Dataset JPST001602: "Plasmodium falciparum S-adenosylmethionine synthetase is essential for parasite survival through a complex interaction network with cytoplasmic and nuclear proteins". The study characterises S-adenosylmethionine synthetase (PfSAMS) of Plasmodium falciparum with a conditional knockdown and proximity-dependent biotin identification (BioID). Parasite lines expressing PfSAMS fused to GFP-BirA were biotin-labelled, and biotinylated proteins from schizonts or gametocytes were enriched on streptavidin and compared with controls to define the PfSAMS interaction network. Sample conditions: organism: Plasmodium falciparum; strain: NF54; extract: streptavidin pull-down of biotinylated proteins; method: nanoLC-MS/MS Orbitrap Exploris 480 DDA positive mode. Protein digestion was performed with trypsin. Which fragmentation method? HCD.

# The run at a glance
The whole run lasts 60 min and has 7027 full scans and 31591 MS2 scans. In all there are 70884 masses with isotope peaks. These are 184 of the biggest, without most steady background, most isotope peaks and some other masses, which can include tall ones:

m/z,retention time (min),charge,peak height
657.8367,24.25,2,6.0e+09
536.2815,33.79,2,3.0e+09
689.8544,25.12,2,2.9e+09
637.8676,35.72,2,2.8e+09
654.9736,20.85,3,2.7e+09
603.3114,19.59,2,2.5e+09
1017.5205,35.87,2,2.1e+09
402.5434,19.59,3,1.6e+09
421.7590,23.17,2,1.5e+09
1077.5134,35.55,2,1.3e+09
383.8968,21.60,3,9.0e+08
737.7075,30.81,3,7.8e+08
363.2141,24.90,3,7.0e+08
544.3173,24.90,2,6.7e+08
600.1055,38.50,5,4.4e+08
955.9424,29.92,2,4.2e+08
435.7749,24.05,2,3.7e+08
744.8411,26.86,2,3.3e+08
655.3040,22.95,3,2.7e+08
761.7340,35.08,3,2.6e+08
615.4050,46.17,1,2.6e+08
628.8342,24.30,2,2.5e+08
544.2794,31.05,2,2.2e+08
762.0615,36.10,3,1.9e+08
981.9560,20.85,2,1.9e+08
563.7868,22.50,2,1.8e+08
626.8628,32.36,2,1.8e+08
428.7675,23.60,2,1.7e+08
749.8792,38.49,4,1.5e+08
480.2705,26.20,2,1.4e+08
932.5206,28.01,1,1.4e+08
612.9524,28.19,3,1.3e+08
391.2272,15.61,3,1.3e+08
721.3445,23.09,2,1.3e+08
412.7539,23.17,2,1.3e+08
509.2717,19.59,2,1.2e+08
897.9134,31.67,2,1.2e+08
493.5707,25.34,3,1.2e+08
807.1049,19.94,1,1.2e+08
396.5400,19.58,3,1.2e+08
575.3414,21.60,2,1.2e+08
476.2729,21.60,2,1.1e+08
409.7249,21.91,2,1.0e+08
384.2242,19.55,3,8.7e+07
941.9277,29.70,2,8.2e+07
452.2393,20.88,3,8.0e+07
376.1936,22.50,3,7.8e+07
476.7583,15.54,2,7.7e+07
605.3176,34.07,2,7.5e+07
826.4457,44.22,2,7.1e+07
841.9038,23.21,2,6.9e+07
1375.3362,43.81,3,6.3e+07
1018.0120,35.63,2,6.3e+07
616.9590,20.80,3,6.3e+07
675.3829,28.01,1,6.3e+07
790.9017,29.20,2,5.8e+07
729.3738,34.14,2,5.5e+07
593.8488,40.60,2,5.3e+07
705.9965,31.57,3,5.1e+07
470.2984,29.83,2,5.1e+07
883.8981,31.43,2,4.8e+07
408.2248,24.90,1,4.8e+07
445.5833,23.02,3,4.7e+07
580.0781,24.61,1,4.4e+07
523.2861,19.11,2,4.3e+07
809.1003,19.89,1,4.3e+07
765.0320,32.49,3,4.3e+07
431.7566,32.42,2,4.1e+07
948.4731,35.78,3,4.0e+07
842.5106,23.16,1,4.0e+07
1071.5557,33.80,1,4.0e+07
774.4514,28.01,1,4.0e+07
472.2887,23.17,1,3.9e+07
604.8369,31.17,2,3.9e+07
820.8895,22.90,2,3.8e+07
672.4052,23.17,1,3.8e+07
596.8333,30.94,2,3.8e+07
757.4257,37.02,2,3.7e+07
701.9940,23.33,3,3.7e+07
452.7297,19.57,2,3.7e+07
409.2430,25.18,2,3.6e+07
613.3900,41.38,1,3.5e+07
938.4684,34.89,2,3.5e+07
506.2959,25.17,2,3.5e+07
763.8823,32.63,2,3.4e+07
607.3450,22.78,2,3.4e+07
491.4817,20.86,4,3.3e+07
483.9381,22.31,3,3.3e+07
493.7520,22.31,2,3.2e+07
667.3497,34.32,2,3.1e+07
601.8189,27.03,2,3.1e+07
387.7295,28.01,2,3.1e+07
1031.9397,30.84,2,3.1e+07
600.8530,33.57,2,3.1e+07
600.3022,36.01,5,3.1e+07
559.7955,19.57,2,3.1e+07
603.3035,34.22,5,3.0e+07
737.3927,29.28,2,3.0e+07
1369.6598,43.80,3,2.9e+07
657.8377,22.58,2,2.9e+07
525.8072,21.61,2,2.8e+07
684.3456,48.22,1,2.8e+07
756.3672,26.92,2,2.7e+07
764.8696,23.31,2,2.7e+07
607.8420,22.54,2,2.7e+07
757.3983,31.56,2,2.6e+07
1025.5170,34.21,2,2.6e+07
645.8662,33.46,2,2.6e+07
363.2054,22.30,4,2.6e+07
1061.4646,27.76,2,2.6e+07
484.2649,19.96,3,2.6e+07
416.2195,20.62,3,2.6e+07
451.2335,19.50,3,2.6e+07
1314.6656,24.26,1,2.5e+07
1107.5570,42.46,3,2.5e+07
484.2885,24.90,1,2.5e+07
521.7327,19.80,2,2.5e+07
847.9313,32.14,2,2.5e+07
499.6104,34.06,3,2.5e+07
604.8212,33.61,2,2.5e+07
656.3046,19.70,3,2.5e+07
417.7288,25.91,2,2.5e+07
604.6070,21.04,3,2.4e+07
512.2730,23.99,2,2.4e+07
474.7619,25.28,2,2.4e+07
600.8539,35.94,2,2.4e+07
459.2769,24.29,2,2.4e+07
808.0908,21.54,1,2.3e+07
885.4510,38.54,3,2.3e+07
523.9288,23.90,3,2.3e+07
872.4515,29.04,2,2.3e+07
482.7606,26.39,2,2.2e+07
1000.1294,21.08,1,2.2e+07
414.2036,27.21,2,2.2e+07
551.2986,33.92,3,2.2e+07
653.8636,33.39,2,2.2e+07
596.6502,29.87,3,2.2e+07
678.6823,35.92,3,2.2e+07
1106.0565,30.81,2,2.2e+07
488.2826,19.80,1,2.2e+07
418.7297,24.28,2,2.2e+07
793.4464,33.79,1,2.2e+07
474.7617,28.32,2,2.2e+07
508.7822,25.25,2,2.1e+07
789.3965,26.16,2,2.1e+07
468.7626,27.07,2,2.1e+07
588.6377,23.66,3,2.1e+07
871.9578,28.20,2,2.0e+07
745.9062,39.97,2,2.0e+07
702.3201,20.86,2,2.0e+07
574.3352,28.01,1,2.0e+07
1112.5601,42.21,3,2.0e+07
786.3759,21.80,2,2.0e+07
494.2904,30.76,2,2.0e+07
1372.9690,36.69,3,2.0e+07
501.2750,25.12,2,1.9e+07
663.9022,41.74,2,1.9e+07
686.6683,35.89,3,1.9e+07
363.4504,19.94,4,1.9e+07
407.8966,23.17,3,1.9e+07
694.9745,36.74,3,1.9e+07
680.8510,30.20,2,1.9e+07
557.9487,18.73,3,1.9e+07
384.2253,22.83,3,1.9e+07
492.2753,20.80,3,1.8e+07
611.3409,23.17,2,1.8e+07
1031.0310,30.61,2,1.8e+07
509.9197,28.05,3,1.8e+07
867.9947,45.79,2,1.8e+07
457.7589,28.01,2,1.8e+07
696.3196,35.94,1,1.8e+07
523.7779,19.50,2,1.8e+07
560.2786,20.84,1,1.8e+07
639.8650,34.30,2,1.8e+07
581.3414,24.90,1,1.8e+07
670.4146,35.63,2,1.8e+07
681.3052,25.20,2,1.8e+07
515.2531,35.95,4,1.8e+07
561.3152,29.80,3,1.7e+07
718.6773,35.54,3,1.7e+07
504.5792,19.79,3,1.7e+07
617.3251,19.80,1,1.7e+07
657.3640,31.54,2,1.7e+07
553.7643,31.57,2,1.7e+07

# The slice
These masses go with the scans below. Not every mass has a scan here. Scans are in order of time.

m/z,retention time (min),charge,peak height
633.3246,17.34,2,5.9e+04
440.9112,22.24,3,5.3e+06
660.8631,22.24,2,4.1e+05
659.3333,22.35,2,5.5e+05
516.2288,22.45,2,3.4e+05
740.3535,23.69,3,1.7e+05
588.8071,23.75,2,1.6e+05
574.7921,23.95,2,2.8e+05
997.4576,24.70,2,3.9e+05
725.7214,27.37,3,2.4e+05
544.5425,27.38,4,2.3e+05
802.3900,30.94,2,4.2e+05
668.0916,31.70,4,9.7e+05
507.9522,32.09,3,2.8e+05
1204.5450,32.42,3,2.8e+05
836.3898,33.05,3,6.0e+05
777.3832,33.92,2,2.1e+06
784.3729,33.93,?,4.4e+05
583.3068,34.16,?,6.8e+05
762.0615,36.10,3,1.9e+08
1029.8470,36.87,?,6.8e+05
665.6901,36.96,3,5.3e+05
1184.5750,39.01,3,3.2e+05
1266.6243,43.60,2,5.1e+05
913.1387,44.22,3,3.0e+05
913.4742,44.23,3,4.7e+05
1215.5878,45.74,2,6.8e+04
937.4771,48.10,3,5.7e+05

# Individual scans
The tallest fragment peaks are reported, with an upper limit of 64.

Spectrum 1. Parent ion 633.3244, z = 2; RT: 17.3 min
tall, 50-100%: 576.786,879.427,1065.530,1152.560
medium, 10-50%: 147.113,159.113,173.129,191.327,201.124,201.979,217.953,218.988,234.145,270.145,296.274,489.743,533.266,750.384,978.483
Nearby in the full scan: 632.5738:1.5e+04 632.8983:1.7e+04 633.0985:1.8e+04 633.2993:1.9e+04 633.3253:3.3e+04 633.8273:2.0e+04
Best candidate: ISSVEQKEMSK, almost certain, 99%
Peak assignments: 147.113: y1, 234.145: y2, 750.384: y6, 879.427: y7, 978.483: y8, 1065.530: y9, 533.266: y9++, 1152.560: y10, 576.786: y10++, 201.124: b2, 270.145: b3-H2O, 173.129: a2

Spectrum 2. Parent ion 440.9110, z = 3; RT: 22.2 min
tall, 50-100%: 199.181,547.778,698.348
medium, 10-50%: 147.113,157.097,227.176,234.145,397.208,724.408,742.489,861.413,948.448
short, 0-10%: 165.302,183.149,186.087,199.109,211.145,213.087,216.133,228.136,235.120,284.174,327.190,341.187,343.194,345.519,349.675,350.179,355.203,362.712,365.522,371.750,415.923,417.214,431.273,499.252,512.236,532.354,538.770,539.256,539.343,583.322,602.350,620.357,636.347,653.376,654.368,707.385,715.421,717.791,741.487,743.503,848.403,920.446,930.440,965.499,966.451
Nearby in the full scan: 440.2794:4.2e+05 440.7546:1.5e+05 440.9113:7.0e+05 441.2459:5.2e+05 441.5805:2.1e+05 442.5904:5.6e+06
Best candidate: IIPSRLEDYSK, almost certain, 99%
Peak assignments: 147.113: y1, 234.145: y2, 397.208: y3, 199.109: y3++, 512.236: y4, 499.252: y8++, 547.778: y9++, 365.522: y9+++, 227.176: b2, 216.133: y2-H2O, 538.770: y9-H2O++, 199.181: a2, 183.149: IP-CO internal, 211.145: IP internal, 583.322: PSRLE internal, 698.348: PSRLED internal

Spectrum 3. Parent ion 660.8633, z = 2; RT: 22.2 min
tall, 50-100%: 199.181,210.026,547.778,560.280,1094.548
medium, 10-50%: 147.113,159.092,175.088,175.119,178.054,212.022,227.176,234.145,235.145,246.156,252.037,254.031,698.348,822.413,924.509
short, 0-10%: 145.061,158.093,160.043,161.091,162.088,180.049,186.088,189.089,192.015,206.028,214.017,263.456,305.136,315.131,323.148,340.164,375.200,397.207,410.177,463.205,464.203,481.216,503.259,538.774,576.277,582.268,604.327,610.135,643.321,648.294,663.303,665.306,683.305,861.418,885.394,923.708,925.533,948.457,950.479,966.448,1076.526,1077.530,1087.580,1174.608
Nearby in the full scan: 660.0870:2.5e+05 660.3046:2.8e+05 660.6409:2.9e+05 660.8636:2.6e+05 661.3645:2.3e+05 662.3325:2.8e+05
The same neutral mass as scan 2, in a different charge state and at about the same time. The peaks in common include scan 2's b2, y1, y2, y3 and y9++.
Best candidate: IIPSRLEDYSK, almost certain, 98%
Peak assignments: 147.113: y1, 234.145: y2, 397.207: y3, 1094.548: y9, 547.778: y9++, 604.327: y10++, 227.176: b2, 924.509: b8, 1087.580: b9, 1174.608: b10, 1076.526: y9-H2O, 1077.530: y9-NH3, 538.774: y9-H2O++, 199.181: a2, 698.348: PSRLED internal

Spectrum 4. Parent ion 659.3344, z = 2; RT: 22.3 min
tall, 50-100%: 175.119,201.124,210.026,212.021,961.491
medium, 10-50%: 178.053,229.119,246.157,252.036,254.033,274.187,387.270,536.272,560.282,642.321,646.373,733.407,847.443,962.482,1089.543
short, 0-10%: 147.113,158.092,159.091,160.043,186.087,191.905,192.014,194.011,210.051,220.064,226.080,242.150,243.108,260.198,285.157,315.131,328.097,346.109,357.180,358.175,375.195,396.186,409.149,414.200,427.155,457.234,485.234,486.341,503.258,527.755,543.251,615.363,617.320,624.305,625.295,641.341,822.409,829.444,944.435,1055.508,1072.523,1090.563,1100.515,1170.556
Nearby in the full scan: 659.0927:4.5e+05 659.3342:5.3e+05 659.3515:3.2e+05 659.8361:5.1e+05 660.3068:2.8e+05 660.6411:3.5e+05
Best candidate: DLQNNSC[Carbamidomethyl]VIVR, almost certain, 99%
Peak assignments: 175.119: y1, 274.187: y2, 387.270: y3, 486.341: y4, 646.373: y5, 733.407: y6, 847.443: y7, 961.491: y8, 1089.543: y9, 229.119: b2, 357.180: b3, 158.092: y1-NH3, 829.444: y7-H2O, 1072.523: y9-NH3, 536.272: y9-H2O++, 201.124: a2

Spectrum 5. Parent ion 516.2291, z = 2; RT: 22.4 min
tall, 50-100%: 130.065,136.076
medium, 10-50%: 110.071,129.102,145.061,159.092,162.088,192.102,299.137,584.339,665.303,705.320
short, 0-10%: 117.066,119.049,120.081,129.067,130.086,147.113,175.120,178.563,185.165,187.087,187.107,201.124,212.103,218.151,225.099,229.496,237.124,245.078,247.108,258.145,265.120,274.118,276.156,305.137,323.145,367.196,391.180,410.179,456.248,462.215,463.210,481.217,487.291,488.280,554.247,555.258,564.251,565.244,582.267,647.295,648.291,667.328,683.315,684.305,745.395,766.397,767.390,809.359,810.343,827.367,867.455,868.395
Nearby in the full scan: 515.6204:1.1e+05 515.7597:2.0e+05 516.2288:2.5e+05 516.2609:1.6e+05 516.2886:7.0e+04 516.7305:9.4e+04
Best candidate: YYGWDEAK, almost certain, 99%
Peak assignments: 147.113: y1, 218.151: y2, 462.215: y4, 648.291: y5, 705.320: y6, 868.395: y7, 129.102: y1-H2O, 130.086: y1-NH3, 201.124: y2-NH3, 299.137: a2, 136.076: immonium Y, 159.092: immonium W

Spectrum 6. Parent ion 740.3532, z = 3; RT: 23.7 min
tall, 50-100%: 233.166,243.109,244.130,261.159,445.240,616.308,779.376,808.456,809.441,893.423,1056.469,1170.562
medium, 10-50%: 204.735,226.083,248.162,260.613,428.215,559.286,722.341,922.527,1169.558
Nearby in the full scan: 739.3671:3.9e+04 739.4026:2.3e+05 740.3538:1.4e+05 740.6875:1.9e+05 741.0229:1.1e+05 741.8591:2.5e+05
Best candidate: NQNTSYDKVLYNYGNPSNK, almost certain, 99%
Peak assignments: 261.159: y2, 445.240: y4, 559.286: y5, 616.308: y6, 779.376: y7, 893.423: y8, 1056.469: y9, 1169.558: y10, 243.109: b2, 244.130: y2-NH3, 428.215: y4-NH3, 226.083: b2-NH3

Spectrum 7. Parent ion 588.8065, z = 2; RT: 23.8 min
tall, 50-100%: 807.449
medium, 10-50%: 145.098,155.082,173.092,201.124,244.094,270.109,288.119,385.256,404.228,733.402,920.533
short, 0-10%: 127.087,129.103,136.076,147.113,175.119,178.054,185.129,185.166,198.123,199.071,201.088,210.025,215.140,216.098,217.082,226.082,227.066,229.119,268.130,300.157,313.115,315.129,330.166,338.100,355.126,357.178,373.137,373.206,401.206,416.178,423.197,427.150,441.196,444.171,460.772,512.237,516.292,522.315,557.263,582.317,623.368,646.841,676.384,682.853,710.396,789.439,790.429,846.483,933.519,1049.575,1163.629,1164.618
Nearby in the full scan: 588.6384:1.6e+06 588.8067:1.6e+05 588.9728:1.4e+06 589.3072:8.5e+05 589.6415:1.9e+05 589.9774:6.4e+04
Best candidate: ENSIGPGIAYR, highly likely, 90%
Peak assignments: 175.119: y1, 676.384: y6, 733.402: y7, 846.483: y8, 933.519: y9, 244.094: b2, 226.082: b2-H2O, 227.066: b2-NH3, 313.115: b3-H2O, 216.098: a2, 136.076: immonium Y
Probable second peptide in the scan: ATDIAENELPSTHPIR, 3+, precursor 588.64. Ions: 173.092: b2, 288.119: b3, 385.256: y3, 401.206: b4, 522.315: y4, 623.368: y5, 710.396: y6, 807.449: y7, 920.533: y8, 1049.575: y9

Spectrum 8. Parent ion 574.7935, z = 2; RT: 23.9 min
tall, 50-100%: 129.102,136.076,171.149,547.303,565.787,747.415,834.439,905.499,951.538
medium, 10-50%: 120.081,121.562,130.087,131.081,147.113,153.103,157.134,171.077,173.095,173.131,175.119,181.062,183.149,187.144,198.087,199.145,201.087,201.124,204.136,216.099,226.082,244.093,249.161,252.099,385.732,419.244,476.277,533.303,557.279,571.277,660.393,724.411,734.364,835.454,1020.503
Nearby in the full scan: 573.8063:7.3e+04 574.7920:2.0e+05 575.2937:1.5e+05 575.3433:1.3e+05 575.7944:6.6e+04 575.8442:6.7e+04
Best candidate: QDASSIQMLR, almost certain, 99%
Peak assignments: 175.119: y1, 419.244: y3, 547.303: y4, 660.393: y5, 747.415: y6, 834.439: y7, 905.499: y8, 1020.503: y9, 244.093: b2, 226.082: b2-H2O, 216.099: a2, 565.787: precursor-H2O++, 173.131: SI-CO internal, 201.124: SI internal

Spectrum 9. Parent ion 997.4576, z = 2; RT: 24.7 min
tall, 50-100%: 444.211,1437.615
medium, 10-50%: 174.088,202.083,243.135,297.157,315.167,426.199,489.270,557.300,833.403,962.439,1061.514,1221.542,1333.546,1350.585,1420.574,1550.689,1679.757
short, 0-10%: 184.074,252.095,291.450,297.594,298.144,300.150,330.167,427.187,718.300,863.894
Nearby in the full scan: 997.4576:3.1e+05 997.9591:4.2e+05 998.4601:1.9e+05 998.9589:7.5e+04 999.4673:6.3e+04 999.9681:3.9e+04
Best candidate: NSIEISEC[Carbamidomethyl]VESEQNEVK, almost certain, 99%
Peak assignments: 489.270: y4, 833.403: y7, 962.439: y8, 1061.514: y9, 1221.542: y10, 1350.585: y11, 1437.615: y12, 1550.689: y13, 1679.757: y14, 202.083: b2, 315.167: b3, 444.211: b4, 557.300: b5, 1333.546: y11-NH3, 1420.574: y12-NH3, 184.074: b2-H2O, 297.157: b3-H2O, 298.144: b3-NH3, 426.199: b4-H2O, 427.187: b4-NH3, 174.088: a2, 243.135: IE internal, 330.167: SIE internal

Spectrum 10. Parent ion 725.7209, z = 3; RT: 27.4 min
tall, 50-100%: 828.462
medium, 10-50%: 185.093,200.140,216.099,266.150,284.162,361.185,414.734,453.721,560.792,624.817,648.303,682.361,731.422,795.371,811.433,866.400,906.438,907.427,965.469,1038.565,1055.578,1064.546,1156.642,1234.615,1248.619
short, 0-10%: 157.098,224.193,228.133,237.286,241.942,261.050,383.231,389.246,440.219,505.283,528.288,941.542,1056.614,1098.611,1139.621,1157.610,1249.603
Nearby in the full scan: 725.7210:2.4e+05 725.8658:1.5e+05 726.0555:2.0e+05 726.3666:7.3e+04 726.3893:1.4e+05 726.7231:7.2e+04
Best candidate: KDFTQTNALTNLPNLDNKK, highly likely, 90%
Peak assignments: 389.246: y3, 828.462: y7, 414.734: y7++, 941.542: y8, 1055.578: y9, 528.288: y9++, 1156.642: y10, 361.185: b6++, 906.438: b8, 453.721: b8++, 560.792: b10++, 1234.615: b11, 811.433: y7-NH3, 1038.565: y9-NH3, 1139.621: y10-NH3, 200.140: NL-CO internal, 216.099: TN internal, 228.133: NL internal, 440.219: PNLD internal

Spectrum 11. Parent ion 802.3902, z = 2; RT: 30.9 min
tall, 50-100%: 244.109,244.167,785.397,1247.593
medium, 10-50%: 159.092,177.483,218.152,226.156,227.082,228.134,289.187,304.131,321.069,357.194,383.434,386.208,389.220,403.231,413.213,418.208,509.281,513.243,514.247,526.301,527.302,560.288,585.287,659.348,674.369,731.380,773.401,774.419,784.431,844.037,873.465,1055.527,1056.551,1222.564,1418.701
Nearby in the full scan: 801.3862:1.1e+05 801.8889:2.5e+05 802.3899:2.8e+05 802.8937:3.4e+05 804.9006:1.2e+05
Best candidate: WGIGGTC[Carbamidomethyl]VNVGC[Carbamidomethyl]VPK, highly likely, 90%
Peak assignments: 244.167: y2, 560.288: y5, 773.401: y7, 1247.593: y12, 244.109: b2, 357.194: b3, 226.156: y2-H2O, 228.134: GIG internal, 159.092: immonium W

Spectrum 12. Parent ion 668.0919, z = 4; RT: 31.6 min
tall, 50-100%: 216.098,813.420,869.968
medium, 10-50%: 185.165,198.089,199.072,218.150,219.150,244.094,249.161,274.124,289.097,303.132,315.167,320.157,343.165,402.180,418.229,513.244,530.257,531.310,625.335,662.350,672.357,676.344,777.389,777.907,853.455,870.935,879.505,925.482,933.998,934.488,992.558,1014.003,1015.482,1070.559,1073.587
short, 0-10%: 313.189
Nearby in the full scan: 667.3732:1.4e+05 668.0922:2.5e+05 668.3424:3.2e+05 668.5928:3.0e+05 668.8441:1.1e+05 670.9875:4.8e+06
Best candidate: TNSQVIC[Carbamidomethyl]QIAC[Carbamidomethyl]AHIEGDKILAEAK, almost certain, 99%
Peak assignments: 218.150: y2, 418.229: y4, 531.310: y5, 1073.587: y10, 777.907: y14++, 813.420: y15++, 869.968: y16++, 933.998: y17++, 1014.003: y18++, 676.344: y18+++, 1070.559: y19++, 216.098: b2, 303.132: b3, 530.257: b5, 925.482: y17-NH3++, 198.089: b2-H2O, 199.072: b2-NH3, 625.335: b6-H2O, 274.124: IC[Carbamidomethyl] internal, 289.097: C[Carbamidomethyl]Q internal, 313.189: QIA internal, 315.167: SQV internal, 402.180: IC[Carbamidomethyl]Q internal

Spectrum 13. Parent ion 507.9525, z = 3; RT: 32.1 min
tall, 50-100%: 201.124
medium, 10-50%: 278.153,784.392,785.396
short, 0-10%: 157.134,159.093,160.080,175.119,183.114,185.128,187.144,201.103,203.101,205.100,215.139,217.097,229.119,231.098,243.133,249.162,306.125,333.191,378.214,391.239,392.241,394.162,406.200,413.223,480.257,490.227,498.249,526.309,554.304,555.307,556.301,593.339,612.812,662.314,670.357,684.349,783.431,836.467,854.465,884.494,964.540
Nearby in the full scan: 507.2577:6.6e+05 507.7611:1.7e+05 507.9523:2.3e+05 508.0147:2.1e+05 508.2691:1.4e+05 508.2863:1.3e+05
Best candidate: IALEELNNVITHR, highly likely, 90%
Peak assignments: 175.119: y1, 413.223: y3, 526.309: y4, 612.812: y10++, 185.128: b2, 556.301: b5, 783.431: b7, 157.134: a2

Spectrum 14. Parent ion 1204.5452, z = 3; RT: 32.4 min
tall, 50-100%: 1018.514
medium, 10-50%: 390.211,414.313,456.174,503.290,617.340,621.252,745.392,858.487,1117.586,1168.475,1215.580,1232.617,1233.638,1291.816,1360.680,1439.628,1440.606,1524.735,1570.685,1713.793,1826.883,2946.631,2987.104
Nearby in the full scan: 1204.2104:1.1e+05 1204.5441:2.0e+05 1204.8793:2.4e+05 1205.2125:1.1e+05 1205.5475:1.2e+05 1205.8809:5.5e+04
Best candidate: SAGEEFLGEDMKFESQGGSTYQDVC[Carbamidomethyl]LQNIQSR with an M+1 precursor, highly likely, 85%; else none of these, less likely, 15%
Peak assignments: 390.211: y3, 503.290: y4, 617.340: y5, 745.392: y6, 858.487: y7, 1018.514: y8, 1117.586: y9, 1232.617: y10, 1360.680: y11, 621.252: b6, 1570.685: b14, 1215.580: y10-NH3, 456.174: b5-H2O

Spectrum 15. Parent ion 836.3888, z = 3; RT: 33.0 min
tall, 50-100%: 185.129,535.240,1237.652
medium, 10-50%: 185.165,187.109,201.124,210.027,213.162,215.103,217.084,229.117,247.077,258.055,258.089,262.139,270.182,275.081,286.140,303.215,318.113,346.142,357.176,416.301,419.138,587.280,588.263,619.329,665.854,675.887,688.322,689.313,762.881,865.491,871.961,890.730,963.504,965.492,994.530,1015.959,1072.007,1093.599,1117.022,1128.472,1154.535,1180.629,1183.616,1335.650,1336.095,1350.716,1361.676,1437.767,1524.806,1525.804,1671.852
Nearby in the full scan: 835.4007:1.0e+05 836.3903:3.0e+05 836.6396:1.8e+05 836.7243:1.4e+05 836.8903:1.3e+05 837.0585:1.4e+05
Best candidate: NC[Carbamidomethyl]GSC[Carbamidomethyl]WAFSSIGSVESQYAIRK, almost certain, 99%
Peak assignments: 303.215: y2, 416.301: y3, 865.491: y7, 994.530: y8, 1093.599: y9, 1180.629: y10, 1237.652: y11, 619.329: y11++, 1350.716: y12, 1437.767: y13, 1524.806: y14, 1671.852: y15, 871.961: y16++, 1117.022: y20++, 275.081: b2, 419.138: b4, 258.055: b2-NH3, 1525.804: y14 isotope

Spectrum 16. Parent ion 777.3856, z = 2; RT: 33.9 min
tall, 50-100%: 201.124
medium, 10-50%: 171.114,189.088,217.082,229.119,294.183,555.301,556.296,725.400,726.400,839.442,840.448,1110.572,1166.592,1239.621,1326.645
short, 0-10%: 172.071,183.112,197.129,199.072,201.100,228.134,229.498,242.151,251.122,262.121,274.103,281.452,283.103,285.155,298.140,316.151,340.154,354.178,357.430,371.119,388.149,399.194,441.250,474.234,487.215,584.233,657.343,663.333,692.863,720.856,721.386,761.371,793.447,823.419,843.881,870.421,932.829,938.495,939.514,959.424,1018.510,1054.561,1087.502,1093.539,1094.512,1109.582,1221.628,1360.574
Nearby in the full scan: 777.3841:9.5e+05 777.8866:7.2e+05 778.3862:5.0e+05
Best candidate: DISEGNVNGINFFK, almost certain, 99%
Peak assignments: 294.183: y2, 441.250: y3, 555.301: y4, 725.400: y6, 839.442: y7, 938.495: y8, 1109.582: y10, 663.333: y12++, 229.119: b2, 316.151: b3, 298.140: b3-H2O, 201.124: a2, 274.103: SEG internal, 285.155: NGI internal, 388.149: SEGN internal

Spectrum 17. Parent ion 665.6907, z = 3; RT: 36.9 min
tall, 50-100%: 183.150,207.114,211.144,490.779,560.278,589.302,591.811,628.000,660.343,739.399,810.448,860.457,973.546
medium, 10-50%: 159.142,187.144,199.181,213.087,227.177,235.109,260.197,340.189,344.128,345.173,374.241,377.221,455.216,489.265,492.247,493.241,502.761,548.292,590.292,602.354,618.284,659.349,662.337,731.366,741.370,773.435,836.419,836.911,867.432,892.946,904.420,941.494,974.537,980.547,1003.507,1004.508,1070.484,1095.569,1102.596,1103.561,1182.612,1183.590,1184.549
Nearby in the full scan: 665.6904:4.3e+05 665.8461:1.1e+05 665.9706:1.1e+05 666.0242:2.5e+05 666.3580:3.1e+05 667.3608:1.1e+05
Best candidate: LPLEDYYKLSLAPDMVK, almost certain, 99%
Peak assignments: 377.221: y3, 492.247: y4, 589.302: y5, 660.343: y6, 773.435: y7, 860.457: y8, 973.546: y9, 836.419: y14++, 892.946: y15++, 941.494: y16++, 628.000: y16+++, 211.144: b2, 731.366: b6, 1004.508: b8-H2O, 502.761: b8-H2O++, 659.349: b11-H2O++, 183.150: a2, 340.189: PLE internal, 344.128: PDM internal, 455.216: PLED internal

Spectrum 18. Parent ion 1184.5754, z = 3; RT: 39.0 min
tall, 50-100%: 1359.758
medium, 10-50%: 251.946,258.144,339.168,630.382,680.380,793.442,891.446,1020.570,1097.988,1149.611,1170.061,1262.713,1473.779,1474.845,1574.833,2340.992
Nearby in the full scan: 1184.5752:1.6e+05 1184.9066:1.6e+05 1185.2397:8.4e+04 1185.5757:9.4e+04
Best candidate: ISSSYEELEQDKMYC[Carbamidomethyl]ITNPIELNYELIQK with an M+1 precursor, highly likely, 90%
Peak assignments: 630.382: y5, 793.442: y6, 1020.570: y8, 1149.611: y9, 1262.713: y10, 1359.758: y11, 680.380: y11++, 1473.779: y12, 1574.833: y13, 258.144: y2-NH3

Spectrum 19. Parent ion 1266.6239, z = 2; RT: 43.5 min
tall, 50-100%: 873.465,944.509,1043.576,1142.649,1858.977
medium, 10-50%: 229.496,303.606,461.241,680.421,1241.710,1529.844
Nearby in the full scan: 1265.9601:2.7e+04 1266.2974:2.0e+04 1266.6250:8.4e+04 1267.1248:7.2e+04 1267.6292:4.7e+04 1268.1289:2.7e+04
Best candidate: SQDDEVGDGTTSVVVVAGELLNEAK, highly likely, 90%
Peak assignments: 461.241: y4, 873.465: y8, 944.509: y9, 1043.576: y10, 1142.649: y11, 1241.710: y12, 1858.977: y19

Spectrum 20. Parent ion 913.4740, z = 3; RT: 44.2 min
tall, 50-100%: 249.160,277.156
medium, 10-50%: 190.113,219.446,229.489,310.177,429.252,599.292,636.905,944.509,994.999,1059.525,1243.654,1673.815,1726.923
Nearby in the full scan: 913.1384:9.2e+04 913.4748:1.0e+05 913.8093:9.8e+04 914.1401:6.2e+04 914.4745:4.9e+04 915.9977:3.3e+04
Best candidate: YIINFVSNLDTDVLADTKEYIYK with an M+1 precursor, highly likely, 85%; else none of these, less likely, 15%
Peak assignments: 310.177: y2, 944.509: y7, 1059.525: y8, 1243.654: y10, 1673.815: y14, 277.156: b2, 249.160: a2

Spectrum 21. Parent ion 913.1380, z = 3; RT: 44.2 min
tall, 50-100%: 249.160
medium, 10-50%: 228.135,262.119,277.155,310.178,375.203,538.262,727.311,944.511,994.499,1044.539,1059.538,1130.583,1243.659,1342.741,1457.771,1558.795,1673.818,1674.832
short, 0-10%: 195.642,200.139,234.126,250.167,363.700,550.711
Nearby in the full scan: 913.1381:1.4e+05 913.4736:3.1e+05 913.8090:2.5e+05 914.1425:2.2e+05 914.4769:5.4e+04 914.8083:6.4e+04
Best candidate: YIINFVSNLDTDVLADTKEYIYK, almost certain, 99%
Peak assignments: 310.178: y2, 944.511: y7, 1059.538: y8, 1130.583: y9, 1243.659: y10, 1342.741: y11, 1457.771: y12, 1558.795: y13, 1673.818: y14, 994.499: y17++, 277.155: b2, 249.160: a2, 200.139: IN-CO internal, 228.135: IN internal, 234.126: NF-CO internal, 262.119: NF internal, 375.203: INF internal, 1674.832: y14 isotope

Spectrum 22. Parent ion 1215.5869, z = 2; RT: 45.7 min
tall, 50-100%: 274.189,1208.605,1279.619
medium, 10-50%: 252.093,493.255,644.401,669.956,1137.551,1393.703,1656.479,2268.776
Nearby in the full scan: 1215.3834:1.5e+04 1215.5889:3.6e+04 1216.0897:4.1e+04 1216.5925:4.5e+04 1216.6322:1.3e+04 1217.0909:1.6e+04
Best candidate: FAIPMGC[Carbamidomethyl]NFIAASFIQSADDVR, about even, 60%; else none of these, about even, 40%
Peak assignments: 274.189: y2, 1137.551: y10, 1208.605: y11, 1279.619: y12

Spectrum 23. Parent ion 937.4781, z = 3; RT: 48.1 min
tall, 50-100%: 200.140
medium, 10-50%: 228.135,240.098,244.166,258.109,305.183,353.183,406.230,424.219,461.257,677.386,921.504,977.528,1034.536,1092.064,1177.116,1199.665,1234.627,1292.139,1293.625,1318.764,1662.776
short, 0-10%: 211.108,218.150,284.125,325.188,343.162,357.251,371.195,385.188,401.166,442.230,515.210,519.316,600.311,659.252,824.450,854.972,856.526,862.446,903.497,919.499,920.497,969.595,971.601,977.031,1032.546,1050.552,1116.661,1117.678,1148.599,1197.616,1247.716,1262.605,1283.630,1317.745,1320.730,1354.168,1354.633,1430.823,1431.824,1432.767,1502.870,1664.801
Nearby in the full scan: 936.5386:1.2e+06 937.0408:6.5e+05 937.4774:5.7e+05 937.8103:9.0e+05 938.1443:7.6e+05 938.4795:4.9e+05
Best candidate: NLDDGIDDIMLRELFEPFGTITSAK, highly likely, 90%
Peak assignments: 218.150: y2, 305.183: y3, 406.230: y4, 519.316: y5, 677.386: y7, 824.450: y8, 921.504: y9, 461.257: y9++, 1050.552: y10, 1197.616: y11, 854.972: y15++, 920.497: y16++, 977.031: y17++, 1034.536: y18++, 1092.064: y19++, 1148.599: y20++, 1177.116: y21++, 1234.627: y22++, 1292.139: y23++, 228.135: b2, 343.162: b3, 515.210: b5, 903.497: y9-H2O, 1032.546: y10-H2O, 1283.630: y23-NH3++, 211.108: b2-NH3, 1354.633: b12-NH3, 200.140: a2, 401.166: LDDG internal, 977.528: y17++ isotope
Probable second peptide in the scan: EQLAIAEFAESLLVIPK, 2+, precursor 936.04. Ions: 244.166: y2, 258.109: b2, 357.251: y3, 371.195: b3, 442.230: b4, 969.595: y9

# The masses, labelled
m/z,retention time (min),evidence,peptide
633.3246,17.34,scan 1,ISSVEQKEMSK
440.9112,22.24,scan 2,IIPSRLEDYSK
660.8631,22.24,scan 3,IIPSRLEDYSK
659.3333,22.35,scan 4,DLQNNSC[Carbamidomethyl]VIVR
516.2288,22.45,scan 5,YYGWDEAK
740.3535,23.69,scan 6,NQNTSYDKVLYNYGNPSNK
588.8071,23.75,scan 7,ENSIGPGIAYR
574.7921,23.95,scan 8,QDASSIQMLR
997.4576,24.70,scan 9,NSIEISEC[Carbamidomethyl]VESEQNEVK
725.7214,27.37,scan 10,KDFTQTNALTNLPNLDNKK
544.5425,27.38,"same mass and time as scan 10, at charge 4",KDFTQTNALTNLPNLDNKK
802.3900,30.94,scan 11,WGIGGTC[Carbamidomethyl]VNVGC[Carbamidomethyl]VPK
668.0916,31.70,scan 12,TNSQVIC[Carbamidomethyl]QIAC[Carbamidomethyl]AHIEGDKILAEAK
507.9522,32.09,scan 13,IALEELNNVITHR
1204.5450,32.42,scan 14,SAGEEFLGEDMKFESQGGSTYQDVC[Carbamidomethyl]LQNIQSR with an M+1 precursor
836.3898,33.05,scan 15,NC[Carbamidomethyl]GSC[Carbamidomethyl]WAFSSIGSVESQYAIRK
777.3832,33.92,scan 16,DISEGNVNGINFFK
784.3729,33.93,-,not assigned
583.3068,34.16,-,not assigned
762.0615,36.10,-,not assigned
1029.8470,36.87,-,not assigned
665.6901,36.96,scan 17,LPLEDYYKLSLAPDMVK
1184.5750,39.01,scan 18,ISSSYEELEQDKMYC[Carbamidomethyl]ITNPIELNYELIQK with an M+1 precursor
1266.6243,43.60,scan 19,SQDDEVGDGTTSVVVVAGELLNEAK
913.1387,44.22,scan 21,YIINFVSNLDTDVLADTKEYIYK
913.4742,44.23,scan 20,YIINFVSNLDTDVLADTKEYIYK with an M+1 precursor
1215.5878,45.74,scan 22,FAIPMGC[Carbamidomethyl]NFIAASFIQSADDVR (uncertain)
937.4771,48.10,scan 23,NLDDGIDDIMLRELFEPFGTITSAK